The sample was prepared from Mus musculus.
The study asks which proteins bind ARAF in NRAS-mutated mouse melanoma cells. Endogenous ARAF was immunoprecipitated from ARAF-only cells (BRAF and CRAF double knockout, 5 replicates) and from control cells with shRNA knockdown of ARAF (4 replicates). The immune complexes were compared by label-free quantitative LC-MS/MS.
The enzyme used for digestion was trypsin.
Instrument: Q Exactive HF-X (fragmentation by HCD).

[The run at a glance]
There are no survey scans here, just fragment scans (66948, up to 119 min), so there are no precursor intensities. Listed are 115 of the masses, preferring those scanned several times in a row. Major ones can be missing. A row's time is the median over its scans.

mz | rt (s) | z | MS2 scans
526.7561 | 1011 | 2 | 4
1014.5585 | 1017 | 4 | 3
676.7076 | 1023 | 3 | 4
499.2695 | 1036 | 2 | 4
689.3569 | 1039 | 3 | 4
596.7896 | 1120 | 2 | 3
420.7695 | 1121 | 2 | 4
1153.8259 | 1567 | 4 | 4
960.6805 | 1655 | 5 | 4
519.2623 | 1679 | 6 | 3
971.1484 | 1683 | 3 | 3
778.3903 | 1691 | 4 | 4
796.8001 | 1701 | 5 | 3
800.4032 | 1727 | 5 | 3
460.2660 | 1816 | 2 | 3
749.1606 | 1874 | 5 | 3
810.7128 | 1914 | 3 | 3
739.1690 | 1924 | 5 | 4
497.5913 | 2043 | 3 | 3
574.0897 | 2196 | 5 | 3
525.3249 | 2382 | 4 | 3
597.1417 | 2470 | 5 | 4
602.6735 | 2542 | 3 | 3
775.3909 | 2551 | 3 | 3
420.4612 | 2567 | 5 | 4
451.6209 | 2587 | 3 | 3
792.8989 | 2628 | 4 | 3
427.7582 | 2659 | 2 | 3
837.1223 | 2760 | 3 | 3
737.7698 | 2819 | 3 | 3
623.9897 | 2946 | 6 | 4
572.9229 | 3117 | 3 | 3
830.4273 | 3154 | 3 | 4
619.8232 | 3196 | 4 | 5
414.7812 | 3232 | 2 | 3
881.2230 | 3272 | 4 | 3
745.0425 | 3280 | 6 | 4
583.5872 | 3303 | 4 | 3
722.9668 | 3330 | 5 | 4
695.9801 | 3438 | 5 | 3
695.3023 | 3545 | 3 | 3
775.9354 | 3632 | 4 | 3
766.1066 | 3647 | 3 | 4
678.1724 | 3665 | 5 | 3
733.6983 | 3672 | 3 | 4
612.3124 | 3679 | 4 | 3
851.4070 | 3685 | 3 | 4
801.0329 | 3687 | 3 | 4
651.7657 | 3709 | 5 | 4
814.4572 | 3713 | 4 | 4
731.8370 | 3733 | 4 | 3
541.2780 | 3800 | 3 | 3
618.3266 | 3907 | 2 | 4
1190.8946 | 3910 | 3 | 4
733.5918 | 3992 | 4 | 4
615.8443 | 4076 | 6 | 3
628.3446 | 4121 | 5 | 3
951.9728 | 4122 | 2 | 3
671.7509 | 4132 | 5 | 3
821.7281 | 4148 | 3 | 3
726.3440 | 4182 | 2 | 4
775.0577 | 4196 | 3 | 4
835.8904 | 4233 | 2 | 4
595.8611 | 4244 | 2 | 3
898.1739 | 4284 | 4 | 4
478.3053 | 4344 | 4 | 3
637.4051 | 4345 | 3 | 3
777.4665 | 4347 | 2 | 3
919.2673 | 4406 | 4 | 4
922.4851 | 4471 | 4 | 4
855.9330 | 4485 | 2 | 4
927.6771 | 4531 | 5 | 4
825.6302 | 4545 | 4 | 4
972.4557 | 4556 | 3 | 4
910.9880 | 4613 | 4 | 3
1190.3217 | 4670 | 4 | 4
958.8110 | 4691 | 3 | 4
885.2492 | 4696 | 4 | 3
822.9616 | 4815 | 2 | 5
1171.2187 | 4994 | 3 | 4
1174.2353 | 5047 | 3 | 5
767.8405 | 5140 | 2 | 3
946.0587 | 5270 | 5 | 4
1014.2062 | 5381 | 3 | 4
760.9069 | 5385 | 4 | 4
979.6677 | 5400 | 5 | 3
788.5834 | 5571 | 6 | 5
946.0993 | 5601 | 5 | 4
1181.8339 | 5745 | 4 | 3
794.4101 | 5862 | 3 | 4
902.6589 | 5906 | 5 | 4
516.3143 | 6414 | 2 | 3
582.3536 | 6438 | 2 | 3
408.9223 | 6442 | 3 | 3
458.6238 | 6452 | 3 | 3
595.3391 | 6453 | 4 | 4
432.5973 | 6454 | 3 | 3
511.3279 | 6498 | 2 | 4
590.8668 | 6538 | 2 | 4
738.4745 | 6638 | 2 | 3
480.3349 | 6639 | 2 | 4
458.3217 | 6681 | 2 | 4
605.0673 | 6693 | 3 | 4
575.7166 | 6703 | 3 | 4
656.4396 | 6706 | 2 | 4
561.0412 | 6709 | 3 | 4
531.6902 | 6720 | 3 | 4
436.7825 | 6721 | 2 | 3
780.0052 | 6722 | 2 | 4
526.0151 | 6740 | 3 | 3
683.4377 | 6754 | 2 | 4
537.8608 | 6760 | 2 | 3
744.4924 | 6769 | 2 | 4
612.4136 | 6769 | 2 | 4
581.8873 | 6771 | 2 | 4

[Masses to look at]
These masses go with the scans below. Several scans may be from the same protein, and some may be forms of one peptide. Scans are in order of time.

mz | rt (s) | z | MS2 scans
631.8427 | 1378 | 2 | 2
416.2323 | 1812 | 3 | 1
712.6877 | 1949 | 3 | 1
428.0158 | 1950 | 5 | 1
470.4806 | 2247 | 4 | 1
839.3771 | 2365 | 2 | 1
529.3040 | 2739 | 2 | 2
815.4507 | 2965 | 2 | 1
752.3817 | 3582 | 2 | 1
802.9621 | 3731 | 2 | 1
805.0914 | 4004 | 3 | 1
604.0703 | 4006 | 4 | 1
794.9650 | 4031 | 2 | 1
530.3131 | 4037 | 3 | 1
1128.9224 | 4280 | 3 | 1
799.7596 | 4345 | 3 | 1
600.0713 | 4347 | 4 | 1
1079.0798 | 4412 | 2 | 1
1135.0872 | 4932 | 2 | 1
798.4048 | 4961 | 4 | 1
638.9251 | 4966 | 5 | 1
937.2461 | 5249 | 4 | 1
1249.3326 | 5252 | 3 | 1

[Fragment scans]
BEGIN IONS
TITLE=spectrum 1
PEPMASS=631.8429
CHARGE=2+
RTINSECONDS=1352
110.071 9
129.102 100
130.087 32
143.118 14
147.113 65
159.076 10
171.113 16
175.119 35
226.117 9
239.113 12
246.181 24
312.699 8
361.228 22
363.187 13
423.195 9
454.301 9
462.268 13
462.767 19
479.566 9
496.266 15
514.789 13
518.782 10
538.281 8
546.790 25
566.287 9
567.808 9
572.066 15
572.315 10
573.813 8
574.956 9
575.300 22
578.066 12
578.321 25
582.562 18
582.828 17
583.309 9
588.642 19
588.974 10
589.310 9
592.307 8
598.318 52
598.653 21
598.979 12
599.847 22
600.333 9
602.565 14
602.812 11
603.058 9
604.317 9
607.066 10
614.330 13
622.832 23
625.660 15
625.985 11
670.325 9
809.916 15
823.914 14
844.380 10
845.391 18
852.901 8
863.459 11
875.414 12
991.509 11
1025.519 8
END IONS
Peak annotations: y1 +K 147.11; y2 +V 246.18; y7 863.46; y9^2+ +GA 496.27; y10^2+ +T 546.79; y11^2+ +G 575.30; b2 +LG 171.11; y1-H2O 129.10; y1-NH3 130.09; y10-CH4SO^2+ 514.79; y10-NH3^2+ 538.28; a2 143.12; precursor-CH4SO^2+ 599.85; precursor-H2O^2+ 622.83
Candidate peptides:
1. LGTGANM[Oxidation]EKVVK | 99%
From: HECT domain E3 ubiquitin protein ligase 4 (Hectd4, E9Q2E4)

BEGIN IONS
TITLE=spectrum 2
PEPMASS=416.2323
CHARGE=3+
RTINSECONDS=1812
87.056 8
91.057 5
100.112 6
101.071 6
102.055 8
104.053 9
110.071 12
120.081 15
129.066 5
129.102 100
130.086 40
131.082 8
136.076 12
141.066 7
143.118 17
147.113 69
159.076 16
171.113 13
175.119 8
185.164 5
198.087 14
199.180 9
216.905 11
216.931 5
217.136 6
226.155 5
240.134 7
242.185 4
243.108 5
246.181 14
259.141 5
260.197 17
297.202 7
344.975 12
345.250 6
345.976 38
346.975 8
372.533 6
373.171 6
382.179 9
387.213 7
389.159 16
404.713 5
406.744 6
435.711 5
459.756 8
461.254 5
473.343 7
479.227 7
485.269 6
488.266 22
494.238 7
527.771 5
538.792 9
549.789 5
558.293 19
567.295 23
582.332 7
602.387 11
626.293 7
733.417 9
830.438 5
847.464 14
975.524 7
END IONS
Against scan 1, the neutral mass is about 16.00 Da lighter. The peaks in common include that scan's b2, y1 and y2. Moved by the same mass, divided by the ion's charge: that scan's y7 to 847.46, y9^2+ to 488.27, y10^2+ to 538.79, y11^2+ to 567.30.
Peak annotations: y1 +K 147.11; y2 +V 246.18; y3 +V 345.25; y4 +K 473.34; y5 +E 602.39; y6 +M 733.42; y7 +N 847.46; y8^2+ +A 459.76; y9 +G 975.52; y9^2+ 488.27; y10^2+ +T 538.79; y11^2+ +G 567.30; b2 +LG 171.11; y1-H2O 129.10; y1-NH3 130.09; y7-NH3 830.44; y11-H2O^2+ 558.29; a2 143.12; int. GAN 243.11; imm. N 87.06; imm. E 102.06; imm. M 104.05
Candidate peptides:
1. LGTGANMEKVVK | 99%
From: HECT domain E3 ubiquitin protein ligase 4 (Hectd4, E9Q2E4)

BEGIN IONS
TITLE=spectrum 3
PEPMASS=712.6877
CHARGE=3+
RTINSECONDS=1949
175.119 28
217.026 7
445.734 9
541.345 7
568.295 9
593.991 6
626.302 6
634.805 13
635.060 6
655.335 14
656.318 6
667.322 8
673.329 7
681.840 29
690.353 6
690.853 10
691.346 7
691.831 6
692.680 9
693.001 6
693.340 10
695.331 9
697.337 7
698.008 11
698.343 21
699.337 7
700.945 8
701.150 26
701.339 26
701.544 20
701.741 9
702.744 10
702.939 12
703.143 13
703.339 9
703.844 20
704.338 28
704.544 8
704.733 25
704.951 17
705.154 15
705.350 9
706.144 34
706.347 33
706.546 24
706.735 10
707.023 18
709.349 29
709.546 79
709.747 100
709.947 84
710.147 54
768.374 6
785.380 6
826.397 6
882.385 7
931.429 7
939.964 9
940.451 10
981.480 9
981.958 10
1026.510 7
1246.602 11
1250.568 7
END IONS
Peak annotations: y1 +R 175.12; y5 568.30; y6 +E 697.34; y7 +A 768.37; y11 1246.60; b8^2+ 445.73; b18^2+ 981.48; y12-NH3^2+ 693.34
Candidate peptides:
1. TRANFGSRPFAYAEGQAHR | 90%
From: HECT domain E3 ubiquitin protein ligase 4 (Hectd4, E9Q2E4)

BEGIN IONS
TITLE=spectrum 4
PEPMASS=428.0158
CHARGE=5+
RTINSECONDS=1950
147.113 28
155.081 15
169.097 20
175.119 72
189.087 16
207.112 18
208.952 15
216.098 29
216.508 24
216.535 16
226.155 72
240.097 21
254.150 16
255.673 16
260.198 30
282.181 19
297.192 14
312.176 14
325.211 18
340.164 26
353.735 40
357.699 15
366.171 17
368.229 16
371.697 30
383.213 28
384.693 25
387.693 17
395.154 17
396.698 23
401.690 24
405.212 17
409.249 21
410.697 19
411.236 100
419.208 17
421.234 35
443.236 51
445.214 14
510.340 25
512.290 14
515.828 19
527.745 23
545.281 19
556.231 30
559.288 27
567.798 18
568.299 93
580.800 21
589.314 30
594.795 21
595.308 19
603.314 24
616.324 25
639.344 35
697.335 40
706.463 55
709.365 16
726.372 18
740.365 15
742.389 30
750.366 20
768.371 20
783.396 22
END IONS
The same neutral mass as scan 3, in a different charge state and at about the same time. The peaks in common include scan 3's y1, y5, y6 and y7.
Peak annotations: y1 +R 175.12; y2 +H 312.18; y3 +A 383.21; y5 +GQ 568.30; y6 +E 697.34; y7 +A 768.37; y7^2+ 384.69; b4 443.24; b10^2+ 567.80; b11^2+ +A 603.31; y6-H2O^2+ 340.16; y7-H2O 750.37; b10-NH3^2+ 559.29; b11-NH3^2+ 594.80
Candidate peptides:
1. TRANFGSRPFAYAEGQAHR | 99%
From: HECT domain E3 ubiquitin protein ligase 4 (Hectd4, E9Q2E4)

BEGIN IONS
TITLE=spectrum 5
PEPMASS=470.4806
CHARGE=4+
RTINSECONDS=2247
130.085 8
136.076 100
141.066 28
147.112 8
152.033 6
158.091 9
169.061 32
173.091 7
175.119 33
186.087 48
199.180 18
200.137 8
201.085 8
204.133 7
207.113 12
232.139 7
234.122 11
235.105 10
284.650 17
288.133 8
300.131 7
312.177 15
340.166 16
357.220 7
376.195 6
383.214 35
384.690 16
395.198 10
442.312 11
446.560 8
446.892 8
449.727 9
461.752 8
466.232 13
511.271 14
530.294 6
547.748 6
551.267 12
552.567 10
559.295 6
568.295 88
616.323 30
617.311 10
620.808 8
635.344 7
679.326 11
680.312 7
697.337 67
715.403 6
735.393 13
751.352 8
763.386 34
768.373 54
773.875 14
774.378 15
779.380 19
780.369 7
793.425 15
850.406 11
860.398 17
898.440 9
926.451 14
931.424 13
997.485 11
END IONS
Against scan 3, this peptide measures about 257.15 Da lighter. The peaks in common include that scan's y1, y5, y6 and y7.
Peak annotations: y1 +R 175.12; y2 +H 312.18; y3 +A 383.21; y4 +Q 511.27; y5 +G 568.30; y5^2+ 284.65; y6 +E 697.34; y7 +A 768.37; y7^2+ 384.69; y14^2+ 773.88; b2 +AN 186.09; y5-NH3 551.27; y6-H2O 679.33; y6-NH3 680.31; y6-H2O^2+ 340.17; y7-NH3 751.35; b2-NH3 169.06; b8-NH3 860.40; a2 158.09; int. AE-CO 173.09; int. AE 201.09; int. AY-CO 207.11; int. AY 235.11; imm. Y 136.08; y14^2+ iso1 774.38
Candidate peptides:
1. ANFGSRPFAYAEGQAHR | 99%
From: HECT domain E3 ubiquitin protein ligase 4 (Hectd4, E9Q2E4)

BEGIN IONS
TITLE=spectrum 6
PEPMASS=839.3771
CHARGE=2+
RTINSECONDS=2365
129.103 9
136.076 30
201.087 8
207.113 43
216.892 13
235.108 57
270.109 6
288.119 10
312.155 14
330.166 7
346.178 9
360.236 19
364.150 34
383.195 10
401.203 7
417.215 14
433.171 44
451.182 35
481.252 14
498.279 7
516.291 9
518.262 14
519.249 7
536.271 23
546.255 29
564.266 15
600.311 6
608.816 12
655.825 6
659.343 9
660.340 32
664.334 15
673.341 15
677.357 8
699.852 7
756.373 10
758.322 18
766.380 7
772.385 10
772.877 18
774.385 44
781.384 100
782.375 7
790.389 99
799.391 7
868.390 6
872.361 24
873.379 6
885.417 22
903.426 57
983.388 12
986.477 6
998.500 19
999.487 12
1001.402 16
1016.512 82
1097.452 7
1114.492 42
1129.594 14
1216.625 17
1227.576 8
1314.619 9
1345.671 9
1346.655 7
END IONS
Peak annotations: y3 +GRK 360.24; y7 758.32; y8 +N 872.36; y9 +E 1001.40; y10 +L 1114.49; y11 +I 1227.58; y12 +S 1314.62; b2 +YA 235.11; b3 +E 364.15; b4 +S 451.18; b5 +I 564.27; b6 +L 677.36; y1-H2O 129.10; y5-H3PO4 516.29; y7-H3PO4 660.34; y8-H3PO4 774.39; y9-H2O 983.39; y10-H3PO4 1016.51; y10-NH3 1097.45; y11-H3PO4 1129.59; y12-H3PO4 1216.63; y12-H3PO4^2+ 608.82; y13-H3PO4 1345.67; y13-H3PO4^2+ 673.34; b4-H2O 433.17; b5-H2O 546.26; b6-H2O 659.34; a2 207.11; a5 536.27; precursor-H3PO4^2+ 790.39; int. AE 201.09; int. AES-H2O 270.11; int. AES 288.12; int. ESI-H2O 312.16; int. ESI 330.17; int. AESI 401.20; imm. Y 136.08
Candidate peptides:
1. YAESILENGSSS[Phospho]GRK | 70%
2. YAESILENGSS[Phospho]SGRK | 25%
The site of the modification is ambiguous.
From: HECT domain E3 ubiquitin protein ligase 4 (Hectd4, E9Q2E4)

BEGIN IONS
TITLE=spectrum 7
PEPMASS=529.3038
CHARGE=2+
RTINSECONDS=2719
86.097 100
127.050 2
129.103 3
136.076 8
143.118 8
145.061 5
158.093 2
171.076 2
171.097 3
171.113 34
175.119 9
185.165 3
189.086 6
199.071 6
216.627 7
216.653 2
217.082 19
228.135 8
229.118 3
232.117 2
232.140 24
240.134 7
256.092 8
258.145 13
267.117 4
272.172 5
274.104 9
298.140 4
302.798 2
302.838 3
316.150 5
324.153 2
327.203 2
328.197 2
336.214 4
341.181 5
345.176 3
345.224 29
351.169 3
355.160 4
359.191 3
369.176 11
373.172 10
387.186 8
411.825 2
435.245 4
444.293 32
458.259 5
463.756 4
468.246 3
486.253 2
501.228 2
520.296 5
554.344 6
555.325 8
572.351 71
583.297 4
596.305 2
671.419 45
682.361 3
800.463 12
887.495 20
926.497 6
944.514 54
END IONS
Peak annotations: y1 +R 175.12; y2 +G 232.14; y3 +L 345.22; y4 +V 444.29; y5 +Q 572.35; y6 +V 671.42; y6^2+ 336.21; y7 +E 800.46; y8 +S 887.50; y9 +G 944.51; b2 +IG 171.11; b3 +S 258.15; b4 +E 387.19; b5 +V 486.25; y1-NH3 158.09; y3-NH3 328.20; y5-NH3 555.33; y8-H2O^2+ 435.25; y9-H2O 926.50; y9-H2O^2+ 463.76; b3-H2O 240.13; b4-H2O 369.18; b5-H2O 468.25; b6-H2O 596.31; a2 143.12; a4 359.19; a5 458.26; precursor-H2O^2+ 520.30; int. GS-H2O 127.05; int. GS 145.06; int. SE-CO 189.09; int. SE-H2O 199.07; int. SE 217.08; int. VQ 228.14; int. EV 229.12; int. GSE-H2O 256.09; int. GSE 274.10; int. SEV-H2O 298.14; int. SEV 316.15; int. VQV 327.20; int. GSEV 373.17; imm. L/I 86.10
Candidate peptides:
1. IGSEVQVLGR | 99%
From: HECT domain E3 ubiquitin protein ligase 4 (Hectd4, E9Q2E4)

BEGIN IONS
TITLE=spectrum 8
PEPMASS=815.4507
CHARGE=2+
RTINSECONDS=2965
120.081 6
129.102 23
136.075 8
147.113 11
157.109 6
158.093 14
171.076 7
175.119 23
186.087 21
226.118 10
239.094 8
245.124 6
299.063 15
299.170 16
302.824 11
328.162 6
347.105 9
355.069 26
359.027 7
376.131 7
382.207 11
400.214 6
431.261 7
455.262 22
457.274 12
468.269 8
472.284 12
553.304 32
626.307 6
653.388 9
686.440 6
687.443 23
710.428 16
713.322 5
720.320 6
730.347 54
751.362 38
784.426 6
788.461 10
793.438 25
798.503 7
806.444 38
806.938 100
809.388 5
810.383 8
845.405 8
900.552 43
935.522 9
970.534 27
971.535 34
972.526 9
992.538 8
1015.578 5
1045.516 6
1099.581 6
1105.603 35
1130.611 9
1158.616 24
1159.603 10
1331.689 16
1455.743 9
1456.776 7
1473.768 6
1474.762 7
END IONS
Peak annotations: y1 +R 175.12; y4 +PLS 472.28; y8 900.55; y9 +D 1015.58; y14 1473.77; b7 730.35; b10 +TLT 1045.52; b11 +I 1158.62; y1-H2O 157.11; y1-NH3 158.09; y2-NH3 245.12; y4-NH3 455.26; y14-NH3 1456.78; b3-NH3 328.16; b7-NH3 713.32; a11 1130.61; precursor-H2O^2+ 806.44; precursor-NH3^2+ 806.94; y14 iso1 1474.76
Candidate peptides:
1. RTSQAADTLTIPLSR | 90%
From: HECT domain E3 ubiquitin protein ligase 4 (Hectd4, E9Q2E4)

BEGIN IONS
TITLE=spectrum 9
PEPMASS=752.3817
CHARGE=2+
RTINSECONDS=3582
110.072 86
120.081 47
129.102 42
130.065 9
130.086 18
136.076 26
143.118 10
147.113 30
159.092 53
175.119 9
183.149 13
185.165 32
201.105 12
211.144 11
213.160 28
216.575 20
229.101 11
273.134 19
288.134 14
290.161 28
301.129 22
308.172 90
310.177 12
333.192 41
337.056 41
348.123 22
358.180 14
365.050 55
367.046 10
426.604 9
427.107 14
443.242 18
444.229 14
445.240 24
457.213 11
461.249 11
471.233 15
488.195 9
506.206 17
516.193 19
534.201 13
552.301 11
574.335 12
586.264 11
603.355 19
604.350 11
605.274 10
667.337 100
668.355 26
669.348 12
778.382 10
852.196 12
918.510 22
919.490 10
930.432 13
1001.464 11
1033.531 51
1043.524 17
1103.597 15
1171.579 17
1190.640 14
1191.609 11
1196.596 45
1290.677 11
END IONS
Peak annotations: y1 +K 147.11; y2 +W 333.19; y3 +Q 461.25; y4 +L 574.34; y8 918.51; y9 +N[Deamidated] 1033.53; y10 +Y 1196.60; y11^2+ +H 667.34; b3 +AVH 308.17; b4 +Y 471.23; b5 +N[Deamidated] 586.26; b9 930.43; b10 +L 1043.52; b11 +Q 1171.58; y1-H2O 129.10; y1-NH3 130.09; y3-H2O 443.24; y3-NH3 444.23; b3-H2O 290.16; b9-NH3^2+ 457.21; a2 143.12; int. HY-CO 273.13; int. HY 301.13; imm. H 110.07; imm. Y 136.08; imm. W 159.09
Candidate peptides:
1. AVHYN[Deamidated]GSSLLQWK | 98%
From: HECT domain E3 ubiquitin protein ligase 4 (Hectd4, E9Q2E4)

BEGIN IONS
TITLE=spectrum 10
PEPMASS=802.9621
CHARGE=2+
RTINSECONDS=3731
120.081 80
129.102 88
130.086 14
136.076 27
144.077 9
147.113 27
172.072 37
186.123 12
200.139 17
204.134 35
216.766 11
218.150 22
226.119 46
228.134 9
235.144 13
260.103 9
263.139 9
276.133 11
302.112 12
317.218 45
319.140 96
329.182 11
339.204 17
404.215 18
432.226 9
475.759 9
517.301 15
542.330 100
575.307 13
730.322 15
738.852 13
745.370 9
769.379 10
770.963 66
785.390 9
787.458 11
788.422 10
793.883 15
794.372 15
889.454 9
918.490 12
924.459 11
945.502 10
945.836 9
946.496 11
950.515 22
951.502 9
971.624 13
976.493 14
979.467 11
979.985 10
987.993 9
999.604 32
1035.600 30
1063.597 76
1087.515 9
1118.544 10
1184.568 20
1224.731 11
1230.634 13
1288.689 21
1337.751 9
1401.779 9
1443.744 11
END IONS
Peak annotations: y1 +K 147.11; y2 +G 204.13; y3 +L 317.22; y5 +PQ 542.33; b7 787.46; b8 +Y 950.52; b8^2+ 475.76; b9 +I 1063.60; b12 +PQL 1401.78; y1-H2O 129.10; y1-NH3 130.09; y2-H2O 186.12; b9-CH4SO 999.60; a9 1035.60; precursor-CH4SO^2+ 770.96; int. IPQ 339.20; imm. Y 136.08
Candidate peptides:
1. VLSRALM[Oxidation]YIPQLGK | 90%
From: HECT domain E3 ubiquitin protein ligase 4 (Hectd4, E9Q2E4)

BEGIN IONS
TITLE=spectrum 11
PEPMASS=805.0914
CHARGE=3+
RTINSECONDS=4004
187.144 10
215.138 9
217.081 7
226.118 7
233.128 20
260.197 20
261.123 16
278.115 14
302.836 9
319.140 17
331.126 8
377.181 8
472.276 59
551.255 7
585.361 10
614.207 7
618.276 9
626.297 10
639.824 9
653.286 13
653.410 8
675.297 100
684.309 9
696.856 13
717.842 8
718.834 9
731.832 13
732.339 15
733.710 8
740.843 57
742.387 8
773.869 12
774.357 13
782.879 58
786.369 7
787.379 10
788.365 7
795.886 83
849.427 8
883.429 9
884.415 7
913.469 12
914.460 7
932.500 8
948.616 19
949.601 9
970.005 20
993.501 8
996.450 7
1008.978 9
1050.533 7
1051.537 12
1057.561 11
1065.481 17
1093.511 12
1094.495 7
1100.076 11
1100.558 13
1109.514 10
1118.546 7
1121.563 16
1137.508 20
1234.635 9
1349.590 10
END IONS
Peak annotations: y5 653.41; y8 +PVV 948.62; y16^2+ 913.47; y17^2+ +L 970.01; y18^2+ +Y 1051.54; y19^2+ +P 1100.08; y19^3+ 733.71; b2 +LT 215.14; a2 187.14
Candidate peptides:
1. LTPYLEDVSGGM[Oxidation]WPVVHIQKK | 90%
From: HECT domain E3 ubiquitin protein ligase 4 (Hectd4, E9Q2E4)

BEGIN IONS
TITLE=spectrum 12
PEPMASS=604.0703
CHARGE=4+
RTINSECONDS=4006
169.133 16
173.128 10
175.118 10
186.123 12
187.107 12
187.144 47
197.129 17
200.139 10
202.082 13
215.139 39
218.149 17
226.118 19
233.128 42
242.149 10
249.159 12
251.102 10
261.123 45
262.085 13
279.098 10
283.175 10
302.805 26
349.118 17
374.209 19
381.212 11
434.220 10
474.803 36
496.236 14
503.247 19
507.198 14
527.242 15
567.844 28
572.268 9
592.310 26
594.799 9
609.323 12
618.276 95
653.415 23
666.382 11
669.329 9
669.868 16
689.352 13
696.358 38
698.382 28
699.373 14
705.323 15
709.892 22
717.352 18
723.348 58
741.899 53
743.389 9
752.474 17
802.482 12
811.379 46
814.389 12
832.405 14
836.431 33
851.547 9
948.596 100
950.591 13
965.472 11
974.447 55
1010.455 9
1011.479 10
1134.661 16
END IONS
The same neutral mass as scan 11, in a different charge state and at about the same time. Shared peaks include that scan's b2, y5 and y8.
Peak annotations: y5 653.42; y6 +V 752.47; y7 +V 851.55; y8 +P 948.60; y8^2+ 474.80; y9 +W 1134.66; y9^2+ 567.84; y11^2+ +GM[Oxidation] 669.87; y12^2+ +G 698.38; y13^2+ +S 741.90; y16^3+ +EDV 609.32; b2 +LT 215.14; b7 832.41; y12-CH4SO^2+ 666.38; b2-H2O 197.13; b6-H2O 699.37; b7-H2O 814.39; a2 187.14; int. SGG 202.08; int. GGM[Oxidation] 262.09; int. SGGM[Oxidation] 349.12; int. PYL 374.21; int. PYLE 503.25; int. PYLED 618.28
Candidate peptides:
1. LTPYLEDVSGGM[Oxidation]WPVVHIQKK | 99%
From: HECT domain E3 ubiquitin protein ligase 4 (Hectd4, E9Q2E4)

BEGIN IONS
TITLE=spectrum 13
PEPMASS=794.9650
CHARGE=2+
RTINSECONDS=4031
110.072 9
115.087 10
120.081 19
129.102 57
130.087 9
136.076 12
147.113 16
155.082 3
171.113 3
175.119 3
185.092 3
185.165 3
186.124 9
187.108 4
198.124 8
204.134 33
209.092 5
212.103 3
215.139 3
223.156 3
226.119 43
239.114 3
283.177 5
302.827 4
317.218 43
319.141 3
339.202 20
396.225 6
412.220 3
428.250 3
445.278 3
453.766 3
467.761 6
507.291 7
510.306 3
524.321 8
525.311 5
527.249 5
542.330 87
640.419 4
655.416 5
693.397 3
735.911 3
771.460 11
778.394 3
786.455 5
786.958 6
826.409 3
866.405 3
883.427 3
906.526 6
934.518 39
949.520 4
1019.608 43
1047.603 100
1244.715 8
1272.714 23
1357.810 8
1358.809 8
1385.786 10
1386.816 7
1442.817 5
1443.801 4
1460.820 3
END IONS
Compared with scan 10, the neutral mass is about 15.99 Da lighter. Recurring here: scan 10's y1, y2, y3 and y5. Shifted by that mass, divided by the ion's charge: that scan's b7 to 771.46, b8 to 934.52, b8^2+ to 467.76, b9 to 1047.60, b12 to 1385.79.
Peak annotations: y1 +K 147.11; y2 +G 204.13; y3 +L 317.22; y4 +Q 445.28; y5 +P 542.33; y6 +I 655.42; y8 +MY 949.52; b6 640.42; b7 +M 771.46; b8 +Y 934.52; b8^2+ 467.76; b9 +I 1047.60; b11 +PQ 1272.71; b12 +L 1385.79; b12^2+ 693.40; b13 +G 1442.82; y1-H2O 129.10; y1-NH3 130.09; y2-H2O 186.12; y2-NH3 187.11; y4-NH3 428.25; y5-NH3 525.31; b5-NH3 510.31; a2 185.17; a8 906.53; a9 1019.61; a11 1244.72; a12 1357.81; precursor-NH3^2+ 786.46; int. LG 171.11; int. PQ-CO 198.12; int. PQ 226.12; int. IPQ 339.20; int. PQLG 396.23; imm. Y 136.08; precursor-NH3^2+ iso1 786.96; a12 iso1 1358.81
Candidate peptides:
1. VLSRALMYIPQLGK | 99%
From: HECT domain E3 ubiquitin protein ligase 4 (Hectd4, E9Q2E4)

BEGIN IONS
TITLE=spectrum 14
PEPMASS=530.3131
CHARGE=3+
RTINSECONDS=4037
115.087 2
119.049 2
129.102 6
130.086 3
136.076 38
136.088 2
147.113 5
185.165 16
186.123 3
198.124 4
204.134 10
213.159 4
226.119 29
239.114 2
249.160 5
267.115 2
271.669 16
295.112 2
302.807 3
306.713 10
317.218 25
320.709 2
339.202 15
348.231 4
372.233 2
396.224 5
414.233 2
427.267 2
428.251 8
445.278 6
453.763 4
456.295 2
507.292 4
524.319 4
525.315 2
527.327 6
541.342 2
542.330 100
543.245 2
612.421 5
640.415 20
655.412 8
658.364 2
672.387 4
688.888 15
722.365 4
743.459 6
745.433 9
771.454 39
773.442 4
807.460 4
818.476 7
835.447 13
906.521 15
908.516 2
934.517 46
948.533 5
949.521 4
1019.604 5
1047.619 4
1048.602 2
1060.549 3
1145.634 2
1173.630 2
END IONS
Same neutral mass as scan 13, in a different charge state and at about the same time. The peaks in common include scan 13's b8, y1, y2, y3, y4, y5, y6 and y8.
Peak annotations: y1 +K 147.11; y2 +G 204.13; y3 +L 317.22; y4 +Q 445.28; y5 +P 542.33; y5^2+ 271.67; y6 +I 655.41; y7 +Y 818.48; y8 +M 949.52; y12^2+ 688.89; y13^2+ +L 745.43; b2 +VL 213.16; b4 +SR 456.30; b5 +A 527.33; b6 +L 640.42; b6^2+ 320.71; b7 +M 771.45; b8 +Y 934.52; y1-H2O 129.10; y1-NH3 130.09; y2-H2O 186.12; y4-H2O 427.27; y4-NH3 428.25; a2 185.17; a6 612.42; a7 743.46; a8 906.52; int. PQ-CO 198.12; int. PQ 226.12; int. MY-CO 267.12; int. MY 295.11; int. IPQ 339.20; int. PQLG 396.22; imm. Y 136.08
Candidate peptides:
1. VLSRALMYIPQLGK | 99%
From: HECT domain E3 ubiquitin protein ligase 4 (Hectd4, E9Q2E4)

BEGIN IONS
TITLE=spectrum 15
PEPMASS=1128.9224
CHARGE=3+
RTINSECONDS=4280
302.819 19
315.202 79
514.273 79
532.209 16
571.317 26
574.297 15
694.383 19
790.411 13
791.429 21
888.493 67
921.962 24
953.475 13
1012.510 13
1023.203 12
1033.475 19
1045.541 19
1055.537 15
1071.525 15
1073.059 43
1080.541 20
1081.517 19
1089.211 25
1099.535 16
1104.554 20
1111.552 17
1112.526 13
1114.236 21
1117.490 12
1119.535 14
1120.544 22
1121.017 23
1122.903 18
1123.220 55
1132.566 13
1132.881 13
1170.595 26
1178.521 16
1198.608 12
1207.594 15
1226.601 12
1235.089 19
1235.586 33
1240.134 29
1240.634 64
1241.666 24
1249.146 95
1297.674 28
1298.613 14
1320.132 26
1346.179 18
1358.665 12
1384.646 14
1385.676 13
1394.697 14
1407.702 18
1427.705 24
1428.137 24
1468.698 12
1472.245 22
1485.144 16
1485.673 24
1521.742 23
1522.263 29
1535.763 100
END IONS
Peak annotations: y3 +PAK 315.20; y7 694.38; y8 +P 791.43; y9 +P 888.49; y21^2+ 1073.06; y24^2+ +PGD 1207.59; y28^2+ 1407.70; y30^2+ +LD 1521.74; b5 571.32; b12 1240.63; b23^2+ 1198.61; b24^2+ +T 1249.15; b25^2+ +P 1297.67; b26^2+ +P 1346.18; b27^2+ +P 1394.70; b30^2+ +PGQ 1535.76; b24-H2O^2+ 1240.13; b27-H2O^2+ 1385.68; precursor-H2O^3+ 1122.90; precursor-NH3^3+ 1123.22; int. PPPPGQ 574.30
Candidate peptides:
1. SVRLDVTLSPGDVAGIGWERTEGTPPPPGQPAK | 90%
From: HECT domain E3 ubiquitin protein ligase 4 (Hectd4, E9Q2E4)

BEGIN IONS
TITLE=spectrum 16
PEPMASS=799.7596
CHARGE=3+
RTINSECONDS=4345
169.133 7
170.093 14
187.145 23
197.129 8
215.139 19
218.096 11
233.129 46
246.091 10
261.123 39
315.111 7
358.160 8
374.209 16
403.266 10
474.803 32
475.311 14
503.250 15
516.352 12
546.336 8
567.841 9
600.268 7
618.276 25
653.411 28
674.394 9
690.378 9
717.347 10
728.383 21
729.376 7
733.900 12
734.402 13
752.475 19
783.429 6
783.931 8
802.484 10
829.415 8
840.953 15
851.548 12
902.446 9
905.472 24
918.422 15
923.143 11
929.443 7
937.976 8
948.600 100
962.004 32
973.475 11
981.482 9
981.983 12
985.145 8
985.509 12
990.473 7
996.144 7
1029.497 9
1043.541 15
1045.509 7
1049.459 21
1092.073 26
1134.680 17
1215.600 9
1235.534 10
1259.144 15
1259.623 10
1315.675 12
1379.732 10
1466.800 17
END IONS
Relative to scan 12, this peptide measures about 16.00 Da lighter. Recurring here: that scan's b2, y5, y6, y7, y8, y8^2+, y9 and y9^2+. Moved by the same mass, divided by the ion's charge: that scan's y12^2+ to 690.38, y13^2+ to 733.90.
Peak annotations: y3 +QKK 403.27; y4 +I 516.35; y5 +H 653.41; y6 +V 752.48; y7 +V 851.55; y8 +P 948.60; y8^2+ 474.80; y9 +W 1134.68; y9^2+ 567.84; y12^2+ +GGM 690.38; y13 +S 1466.80; y13^2+ 733.90; y14^2+ +V 783.43; y15^2+ +D 840.95; y16^2+ +E 905.47; y17^2+ +L 962.00; y18^2+ +Y 1043.54; y19^2+ +P 1092.07; y19^3+ 728.38; b2 +LT 215.14; b2-H2O 197.13; a2 187.15; int. PY-CO 233.13; int. GGM 246.09; int. PY 261.12; int. LED 358.16; int. PYL 374.21; int. PYLE 503.25; int. PVVHI 546.34; int. PYLED 618.28; int. PVVHIQ 674.39; int. PYLEDV 717.35; y13^2+ iso1 734.40; y14^2+ iso1 783.93
Candidate peptides:
1. LTPYLEDVSGGMWPVVHIQKK | 99%
From: HECT domain E3 ubiquitin protein ligase 4 (Hectd4, E9Q2E4)

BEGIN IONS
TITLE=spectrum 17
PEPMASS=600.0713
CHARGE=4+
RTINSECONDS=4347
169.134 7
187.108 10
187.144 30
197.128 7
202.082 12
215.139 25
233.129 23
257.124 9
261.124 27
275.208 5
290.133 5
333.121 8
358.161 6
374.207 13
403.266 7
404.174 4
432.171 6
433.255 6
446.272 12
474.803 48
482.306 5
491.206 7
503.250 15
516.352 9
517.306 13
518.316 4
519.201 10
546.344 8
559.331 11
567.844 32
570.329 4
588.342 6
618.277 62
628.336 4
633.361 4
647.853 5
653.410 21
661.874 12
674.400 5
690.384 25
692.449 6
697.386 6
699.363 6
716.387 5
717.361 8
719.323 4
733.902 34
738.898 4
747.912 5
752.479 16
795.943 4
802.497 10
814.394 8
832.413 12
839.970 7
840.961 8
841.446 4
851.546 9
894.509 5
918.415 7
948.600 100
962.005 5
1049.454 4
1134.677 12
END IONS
The same neutral mass as scan 16, at another charge and at about the same time. Shared peaks include that scan's y7, y8, y8^2+, y9, y9^2+, y12^2+, y13^2+ and y17^2+.
Peak annotations: y2 +KK 275.21; y3 +Q 403.27; y4 +I 516.35; y5 +H 653.41; y6 +V 752.48; y7 +V 851.55; y8 +P 948.60; y8^2+ 474.80; y9 +W 1134.68; y9^2+ 567.84; y10^2+ +M 633.36; y11^2+ +G 661.87; y12^2+ +G 690.38; y13^2+ +S 733.90; y17^2+ 962.01; b2 +LT 215.14; b5 +PYL 588.34; b7 +ED 832.41; y9-NH3^2+ 559.33; b2-H2O 197.13; b5-H2O 570.33; b7-H2O 814.39; a2 187.14; int. VS 187.11; int. SGG 202.08; int. PY-CO 233.13; int. PY 261.12; int. SGGM 333.12; int. LED 358.16; int. PYL 374.21; int. GGMW 432.17; int. PVVH 433.26; int. PYLE 503.25; int. PVVHI 546.34; int. PYLED 618.28; int. PVVHIQ 674.40
Candidate peptides:
1. LTPYLEDVSGGMWPVVHIQKK | 99%
From: HECT domain E3 ubiquitin protein ligase 4 (Hectd4, E9Q2E4)

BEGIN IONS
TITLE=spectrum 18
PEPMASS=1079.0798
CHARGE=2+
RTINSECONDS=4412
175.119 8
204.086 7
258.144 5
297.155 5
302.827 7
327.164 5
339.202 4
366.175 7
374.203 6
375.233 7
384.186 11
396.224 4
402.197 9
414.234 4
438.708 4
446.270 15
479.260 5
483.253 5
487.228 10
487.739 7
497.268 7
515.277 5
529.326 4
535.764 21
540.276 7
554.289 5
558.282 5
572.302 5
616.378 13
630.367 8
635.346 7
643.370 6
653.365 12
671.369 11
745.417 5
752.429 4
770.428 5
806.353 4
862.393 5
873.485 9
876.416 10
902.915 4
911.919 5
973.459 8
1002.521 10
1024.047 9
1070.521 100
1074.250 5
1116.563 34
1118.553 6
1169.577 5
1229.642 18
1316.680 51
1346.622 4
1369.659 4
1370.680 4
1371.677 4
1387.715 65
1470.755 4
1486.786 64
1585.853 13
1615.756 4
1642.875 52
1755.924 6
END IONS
Peak annotations: y1 +R 175.12; y3 +TV 375.23; y4 +A 446.27; y6 +GI 616.38; y7 +E 745.42; y8 +Q 873.49; y9 +E 1002.52; y10 +N 1116.56; y11 +I 1229.64; y12 +S 1316.68; y13 +A 1387.72; y14 +V 1486.79; y15 +V 1585.85; y16 +G 1642.88; b3 +GIS 258.14; b5 +GS 402.20; b6 +I 515.28; b7 +G 572.30; b8 +V 671.37; b9 +V 770.43; y13-NH3 1370.68; b4-H2O 297.16; b5-H2O 384.19; b6-H2O 497.27; b7-H2O 554.29; b8-H2O 653.37; b9-H2O 752.43; a5 374.20; y13-NH3 iso1 1371.68
Candidate peptides:
1. GISGSIGVVASINEQEGIATVR | 99%
From: HECT domain E3 ubiquitin protein ligase 4 (Hectd4, E9Q2E4)

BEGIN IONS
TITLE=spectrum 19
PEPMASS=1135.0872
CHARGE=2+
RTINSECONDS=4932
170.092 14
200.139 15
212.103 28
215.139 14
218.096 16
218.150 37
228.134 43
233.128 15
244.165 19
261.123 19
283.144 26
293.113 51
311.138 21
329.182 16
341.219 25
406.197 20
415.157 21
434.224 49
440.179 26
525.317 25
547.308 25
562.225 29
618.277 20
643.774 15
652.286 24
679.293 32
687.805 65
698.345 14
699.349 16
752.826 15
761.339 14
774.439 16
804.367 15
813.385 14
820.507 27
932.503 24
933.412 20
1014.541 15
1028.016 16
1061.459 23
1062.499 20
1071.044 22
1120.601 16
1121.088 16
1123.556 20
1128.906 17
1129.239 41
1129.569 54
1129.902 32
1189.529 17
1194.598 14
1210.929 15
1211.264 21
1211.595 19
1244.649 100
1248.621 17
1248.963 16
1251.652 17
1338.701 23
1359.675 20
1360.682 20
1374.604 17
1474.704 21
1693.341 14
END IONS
Relative to scan 17, the neutral mass is about 128.10 Da lighter. Shared peaks include scan 17's b2. Shifted by that mass: scan 17's y5 to 525.32 (y4 here), y8 to 820.51 (y7 here).
Peak annotations: y4 525.32; y7 +PVV 820.51; y11 1251.65; y12 +S 1338.70; y18^2+ 1028.02; b2 +LT 215.14; y9-NH3 1120.60
Candidate peptides:
1. LTPYLEDVSGGMWPVVHIQK | 90%
From: HECT domain E3 ubiquitin protein ligase 4 (Hectd4, E9Q2E4)

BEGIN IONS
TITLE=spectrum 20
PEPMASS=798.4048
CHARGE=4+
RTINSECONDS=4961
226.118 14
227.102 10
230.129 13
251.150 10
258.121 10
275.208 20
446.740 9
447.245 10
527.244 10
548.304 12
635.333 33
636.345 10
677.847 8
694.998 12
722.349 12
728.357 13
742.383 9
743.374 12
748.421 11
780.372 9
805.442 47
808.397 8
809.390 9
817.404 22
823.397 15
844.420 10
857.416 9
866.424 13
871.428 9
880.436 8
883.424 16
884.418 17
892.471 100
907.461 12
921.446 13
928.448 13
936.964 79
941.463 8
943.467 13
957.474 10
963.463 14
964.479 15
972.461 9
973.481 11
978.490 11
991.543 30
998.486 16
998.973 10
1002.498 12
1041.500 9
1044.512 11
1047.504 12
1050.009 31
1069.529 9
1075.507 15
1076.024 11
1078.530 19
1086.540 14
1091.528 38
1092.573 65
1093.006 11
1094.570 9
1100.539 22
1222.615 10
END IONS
Peak annotations: y2 +KK 275.21; y5 +TGD 548.30; y6 +S 635.33; y7 +L 748.42; y8 +G 805.44; y9 +S 892.47; y9^2+ 446.74; y10 +V 991.54; y11 +T 1092.57; y19^2+ 998.49; y21^2+ +GP 1075.51; y29^3+ 978.49; b2 +WA 258.12; a2 230.13; y9^2+ iso1 447.25
Candidate peptides:
1. WAQSGLIVSVGPPVESINPETVSGLSTGDKK and a calcium ion in place of two protons (+37.947 Da), position not fixed by the fragments | 40%
From: HECT domain E3 ubiquitin protein ligase 4 (Hectd4, E9Q2E4), if the peptide is right

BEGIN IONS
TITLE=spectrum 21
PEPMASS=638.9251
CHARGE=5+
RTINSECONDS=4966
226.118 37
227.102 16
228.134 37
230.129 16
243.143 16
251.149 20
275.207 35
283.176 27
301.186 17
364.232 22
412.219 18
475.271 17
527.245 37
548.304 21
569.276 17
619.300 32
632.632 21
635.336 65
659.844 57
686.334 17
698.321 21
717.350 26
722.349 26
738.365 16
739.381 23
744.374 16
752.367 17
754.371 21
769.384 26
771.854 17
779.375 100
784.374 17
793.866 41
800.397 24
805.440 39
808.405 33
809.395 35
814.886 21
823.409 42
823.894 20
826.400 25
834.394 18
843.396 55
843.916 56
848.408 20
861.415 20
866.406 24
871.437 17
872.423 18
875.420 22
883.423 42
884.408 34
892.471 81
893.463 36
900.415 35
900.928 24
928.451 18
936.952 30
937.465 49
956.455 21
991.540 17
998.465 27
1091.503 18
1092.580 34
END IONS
Peak annotations: y2 +KK 275.21; y5 +TGD 548.30; y6 +S 635.34; y8 +GL 805.44; y9 +S 892.47; y10 +V 991.54; y11 +T 1092.58; y13^2+ +PE 659.84; y17^2+ 900.42; y19^2+ +PV 998.47; y21^3+ +GP 717.35; y23^3+ +SV 779.38; y16-NH3^2+ 808.41; b7-NH3 739.38; a2 230.13; int. SINP 412.22
Candidate peptides:
1. WAQSGLIVSVGPPVESINPETVSGLSTGDKK with a calcium ion in place of two protons (+37.947 Da); the site is not settled | 40%
From: HECT domain E3 ubiquitin protein ligase 4 (Hectd4, E9Q2E4), if the peptide is right

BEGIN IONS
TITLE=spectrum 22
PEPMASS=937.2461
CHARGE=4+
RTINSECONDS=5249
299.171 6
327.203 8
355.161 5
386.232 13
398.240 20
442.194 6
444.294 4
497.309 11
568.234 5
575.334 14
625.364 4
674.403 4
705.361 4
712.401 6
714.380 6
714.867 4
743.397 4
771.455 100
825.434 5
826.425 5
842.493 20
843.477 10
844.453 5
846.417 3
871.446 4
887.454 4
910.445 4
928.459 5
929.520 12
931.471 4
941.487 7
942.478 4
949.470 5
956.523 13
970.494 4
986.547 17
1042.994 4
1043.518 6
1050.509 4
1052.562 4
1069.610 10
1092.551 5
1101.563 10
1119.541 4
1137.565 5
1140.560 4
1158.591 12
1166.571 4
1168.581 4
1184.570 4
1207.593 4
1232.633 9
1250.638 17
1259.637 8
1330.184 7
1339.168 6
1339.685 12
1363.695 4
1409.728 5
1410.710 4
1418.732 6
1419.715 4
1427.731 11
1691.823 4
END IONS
Peak annotations: y4 444.29; y5 +M 575.33; y6 +V 674.40; y7 +P 771.46; y7^2+ 386.23; y8 +A 842.49; y9 +S 929.52; y10 +G 986.55; y11 +D 1101.56; y12 +G 1158.59; y13 +T 1259.64; y15 +PA 1427.73; b3 +VVQ 327.20; b4 +A 398.24; b5 +V 497.31; b6 +Q 625.36; b7 +S 712.40; b9 +ML 956.52; b10 +L 1069.61; y15-H2O 1409.73; y15-NH3 1410.71; y15-H2O^2+ 705.36; y27-H2O^2+ 1330.18; b8-H2O 825.43; int. VQA 299.17; int. PQE 355.16; int. PATGD 442.19
Candidate peptides:
1. VVQAVQSMLLPQEGSLSIHTSLPATGDGSAPVMAVVR | 99%
From: HECT domain E3 ubiquitin protein ligase 4 (Hectd4, E9Q2E4)

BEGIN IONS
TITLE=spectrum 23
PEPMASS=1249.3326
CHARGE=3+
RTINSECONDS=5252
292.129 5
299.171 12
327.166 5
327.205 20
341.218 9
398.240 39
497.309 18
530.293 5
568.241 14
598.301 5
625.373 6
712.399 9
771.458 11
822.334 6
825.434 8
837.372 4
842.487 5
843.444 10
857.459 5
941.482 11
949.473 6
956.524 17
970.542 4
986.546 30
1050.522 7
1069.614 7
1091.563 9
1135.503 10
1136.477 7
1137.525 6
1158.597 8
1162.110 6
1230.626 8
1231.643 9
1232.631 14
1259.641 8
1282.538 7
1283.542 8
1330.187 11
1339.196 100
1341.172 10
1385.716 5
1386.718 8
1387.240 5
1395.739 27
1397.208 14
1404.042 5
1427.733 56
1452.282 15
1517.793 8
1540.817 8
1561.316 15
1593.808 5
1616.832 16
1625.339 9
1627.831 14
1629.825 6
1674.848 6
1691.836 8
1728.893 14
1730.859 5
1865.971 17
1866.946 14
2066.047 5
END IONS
The same neutral mass as scan 22, at another charge and at about the same time. Shared peaks include scan 22's b9, b10, y7, y8, y10, y12, y13 and y15.
Peak annotations: y7 771.46; y8 +A 842.49; y10 +GS 986.55; y12 +GD 1158.60; y13 +T 1259.64; y15 +PA 1427.73; y16 +L 1540.82; y17 +S 1627.83; y18 +T 1728.89; y19 +H 1865.97; y21 +SI 2066.05; y24^2+ +GSL 1162.11; y27^2+ +PQE 1339.20; y28^2+ +L 1395.74; y29^2+ +L 1452.28; y30^2+ +M 1517.79; y31^2+ +S 1561.32; y32^2+ +Q 1625.34; y33^2+ +V 1674.85; b3 +VVQ 327.21; b4 +A 398.24; b5 +V 497.31; b6 +Q 625.37; b7 +S 712.40; b8 +M 843.44; b9 +L 956.52; b10 +L 1069.61; y27-H2O^2+ 1330.19; y28-H2O^2+ 1386.72; y28-NH3^2+ 1387.24; y32-NH3^2+ 1616.83; b8-H2O 825.43; int. VQA 299.17; int. PATG 327.17
Candidate peptides:
1. VVQAVQSMLLPQEGSLSIHTSLPATGDGSAPVMAVVR | 90%
From: HECT domain E3 ubiquitin protein ligase 4 (Hectd4, E9Q2E4)

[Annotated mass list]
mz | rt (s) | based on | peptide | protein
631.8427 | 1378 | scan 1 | LGTGANM[Oxidation]EKVVK | Hectd4
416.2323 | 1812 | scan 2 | LGTGANMEKVVK | Hectd4
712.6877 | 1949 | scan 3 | TRANFGSRPFAYAEGQAHR | Hectd4
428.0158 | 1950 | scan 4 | TRANFGSRPFAYAEGQAHR | Hectd4
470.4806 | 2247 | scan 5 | ANFGSRPFAYAEGQAHR | Hectd4
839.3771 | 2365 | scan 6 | YAESILENGSSS[Phospho]GRK (site uncertain) | Hectd4
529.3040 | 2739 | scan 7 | IGSEVQVLGR | Hectd4
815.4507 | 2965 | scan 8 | RTSQAADTLTIPLSR | Hectd4
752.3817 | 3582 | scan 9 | AVHYN[Deamidated]GSSLLQWK | Hectd4
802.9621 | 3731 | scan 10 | VLSRALM[Oxidation]YIPQLGK | Hectd4
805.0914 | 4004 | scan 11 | LTPYLEDVSGGM[Oxidation]WPVVHIQKK | Hectd4
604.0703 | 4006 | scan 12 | LTPYLEDVSGGM[Oxidation]WPVVHIQKK | Hectd4
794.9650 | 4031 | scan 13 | VLSRALMYIPQLGK | Hectd4
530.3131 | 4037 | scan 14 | VLSRALMYIPQLGK | Hectd4
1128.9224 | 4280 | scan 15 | SVRLDVTLSPGDVAGIGWERTEGTPPPPGQPAK | Hectd4
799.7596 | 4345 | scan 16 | LTPYLEDVSGGMWPVVHIQKK | Hectd4
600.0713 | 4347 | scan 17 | LTPYLEDVSGGMWPVVHIQKK | Hectd4
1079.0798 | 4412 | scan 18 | GISGSIGVVASINEQEGIATVR | Hectd4
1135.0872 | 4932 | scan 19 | LTPYLEDVSGGMWPVVHIQK | Hectd4
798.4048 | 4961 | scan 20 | WAQSGLIVSVGPPVESINPETVSGLSTGDKK and a calcium ion in place of two protons (+37.947 Da), position not fixed by the fragments (only a guess) | Hectd4, if the peptide is right
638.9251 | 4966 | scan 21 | WAQSGLIVSVGPPVESINPETVSGLSTGDKK with a calcium ion in place of two protons (+37.947 Da) (unlocalised) (only a guess) | Hectd4, if the peptide is right
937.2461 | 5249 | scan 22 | VVQAVQSMLLPQEGSLSIHTSLPATGDGSAPVMAVVR | Hectd4
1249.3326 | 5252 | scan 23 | VVQAVQSMLLPQEGSLSIHTSLPATGDGSAPVMAVVR | Hectd4

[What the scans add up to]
- Scans 1, 2, 3, 4, 5, 6, 7, 8, 9, 10, 11, 12, 13, 14, 15, 16, 17, 18, 19, 22 and 23: 13 peptides of HECT domain E3 ubiquitin protein ligase 4 (Hectd4, E9Q2E4). These scans cover residues 1982-1993, 2114-2142, 2169-2200, 2208-2222, 2242-2278, 2467-2512, 2524-2544 and 2548-2566 of its 4418 residues. Scans 20 and 21 may belong here too.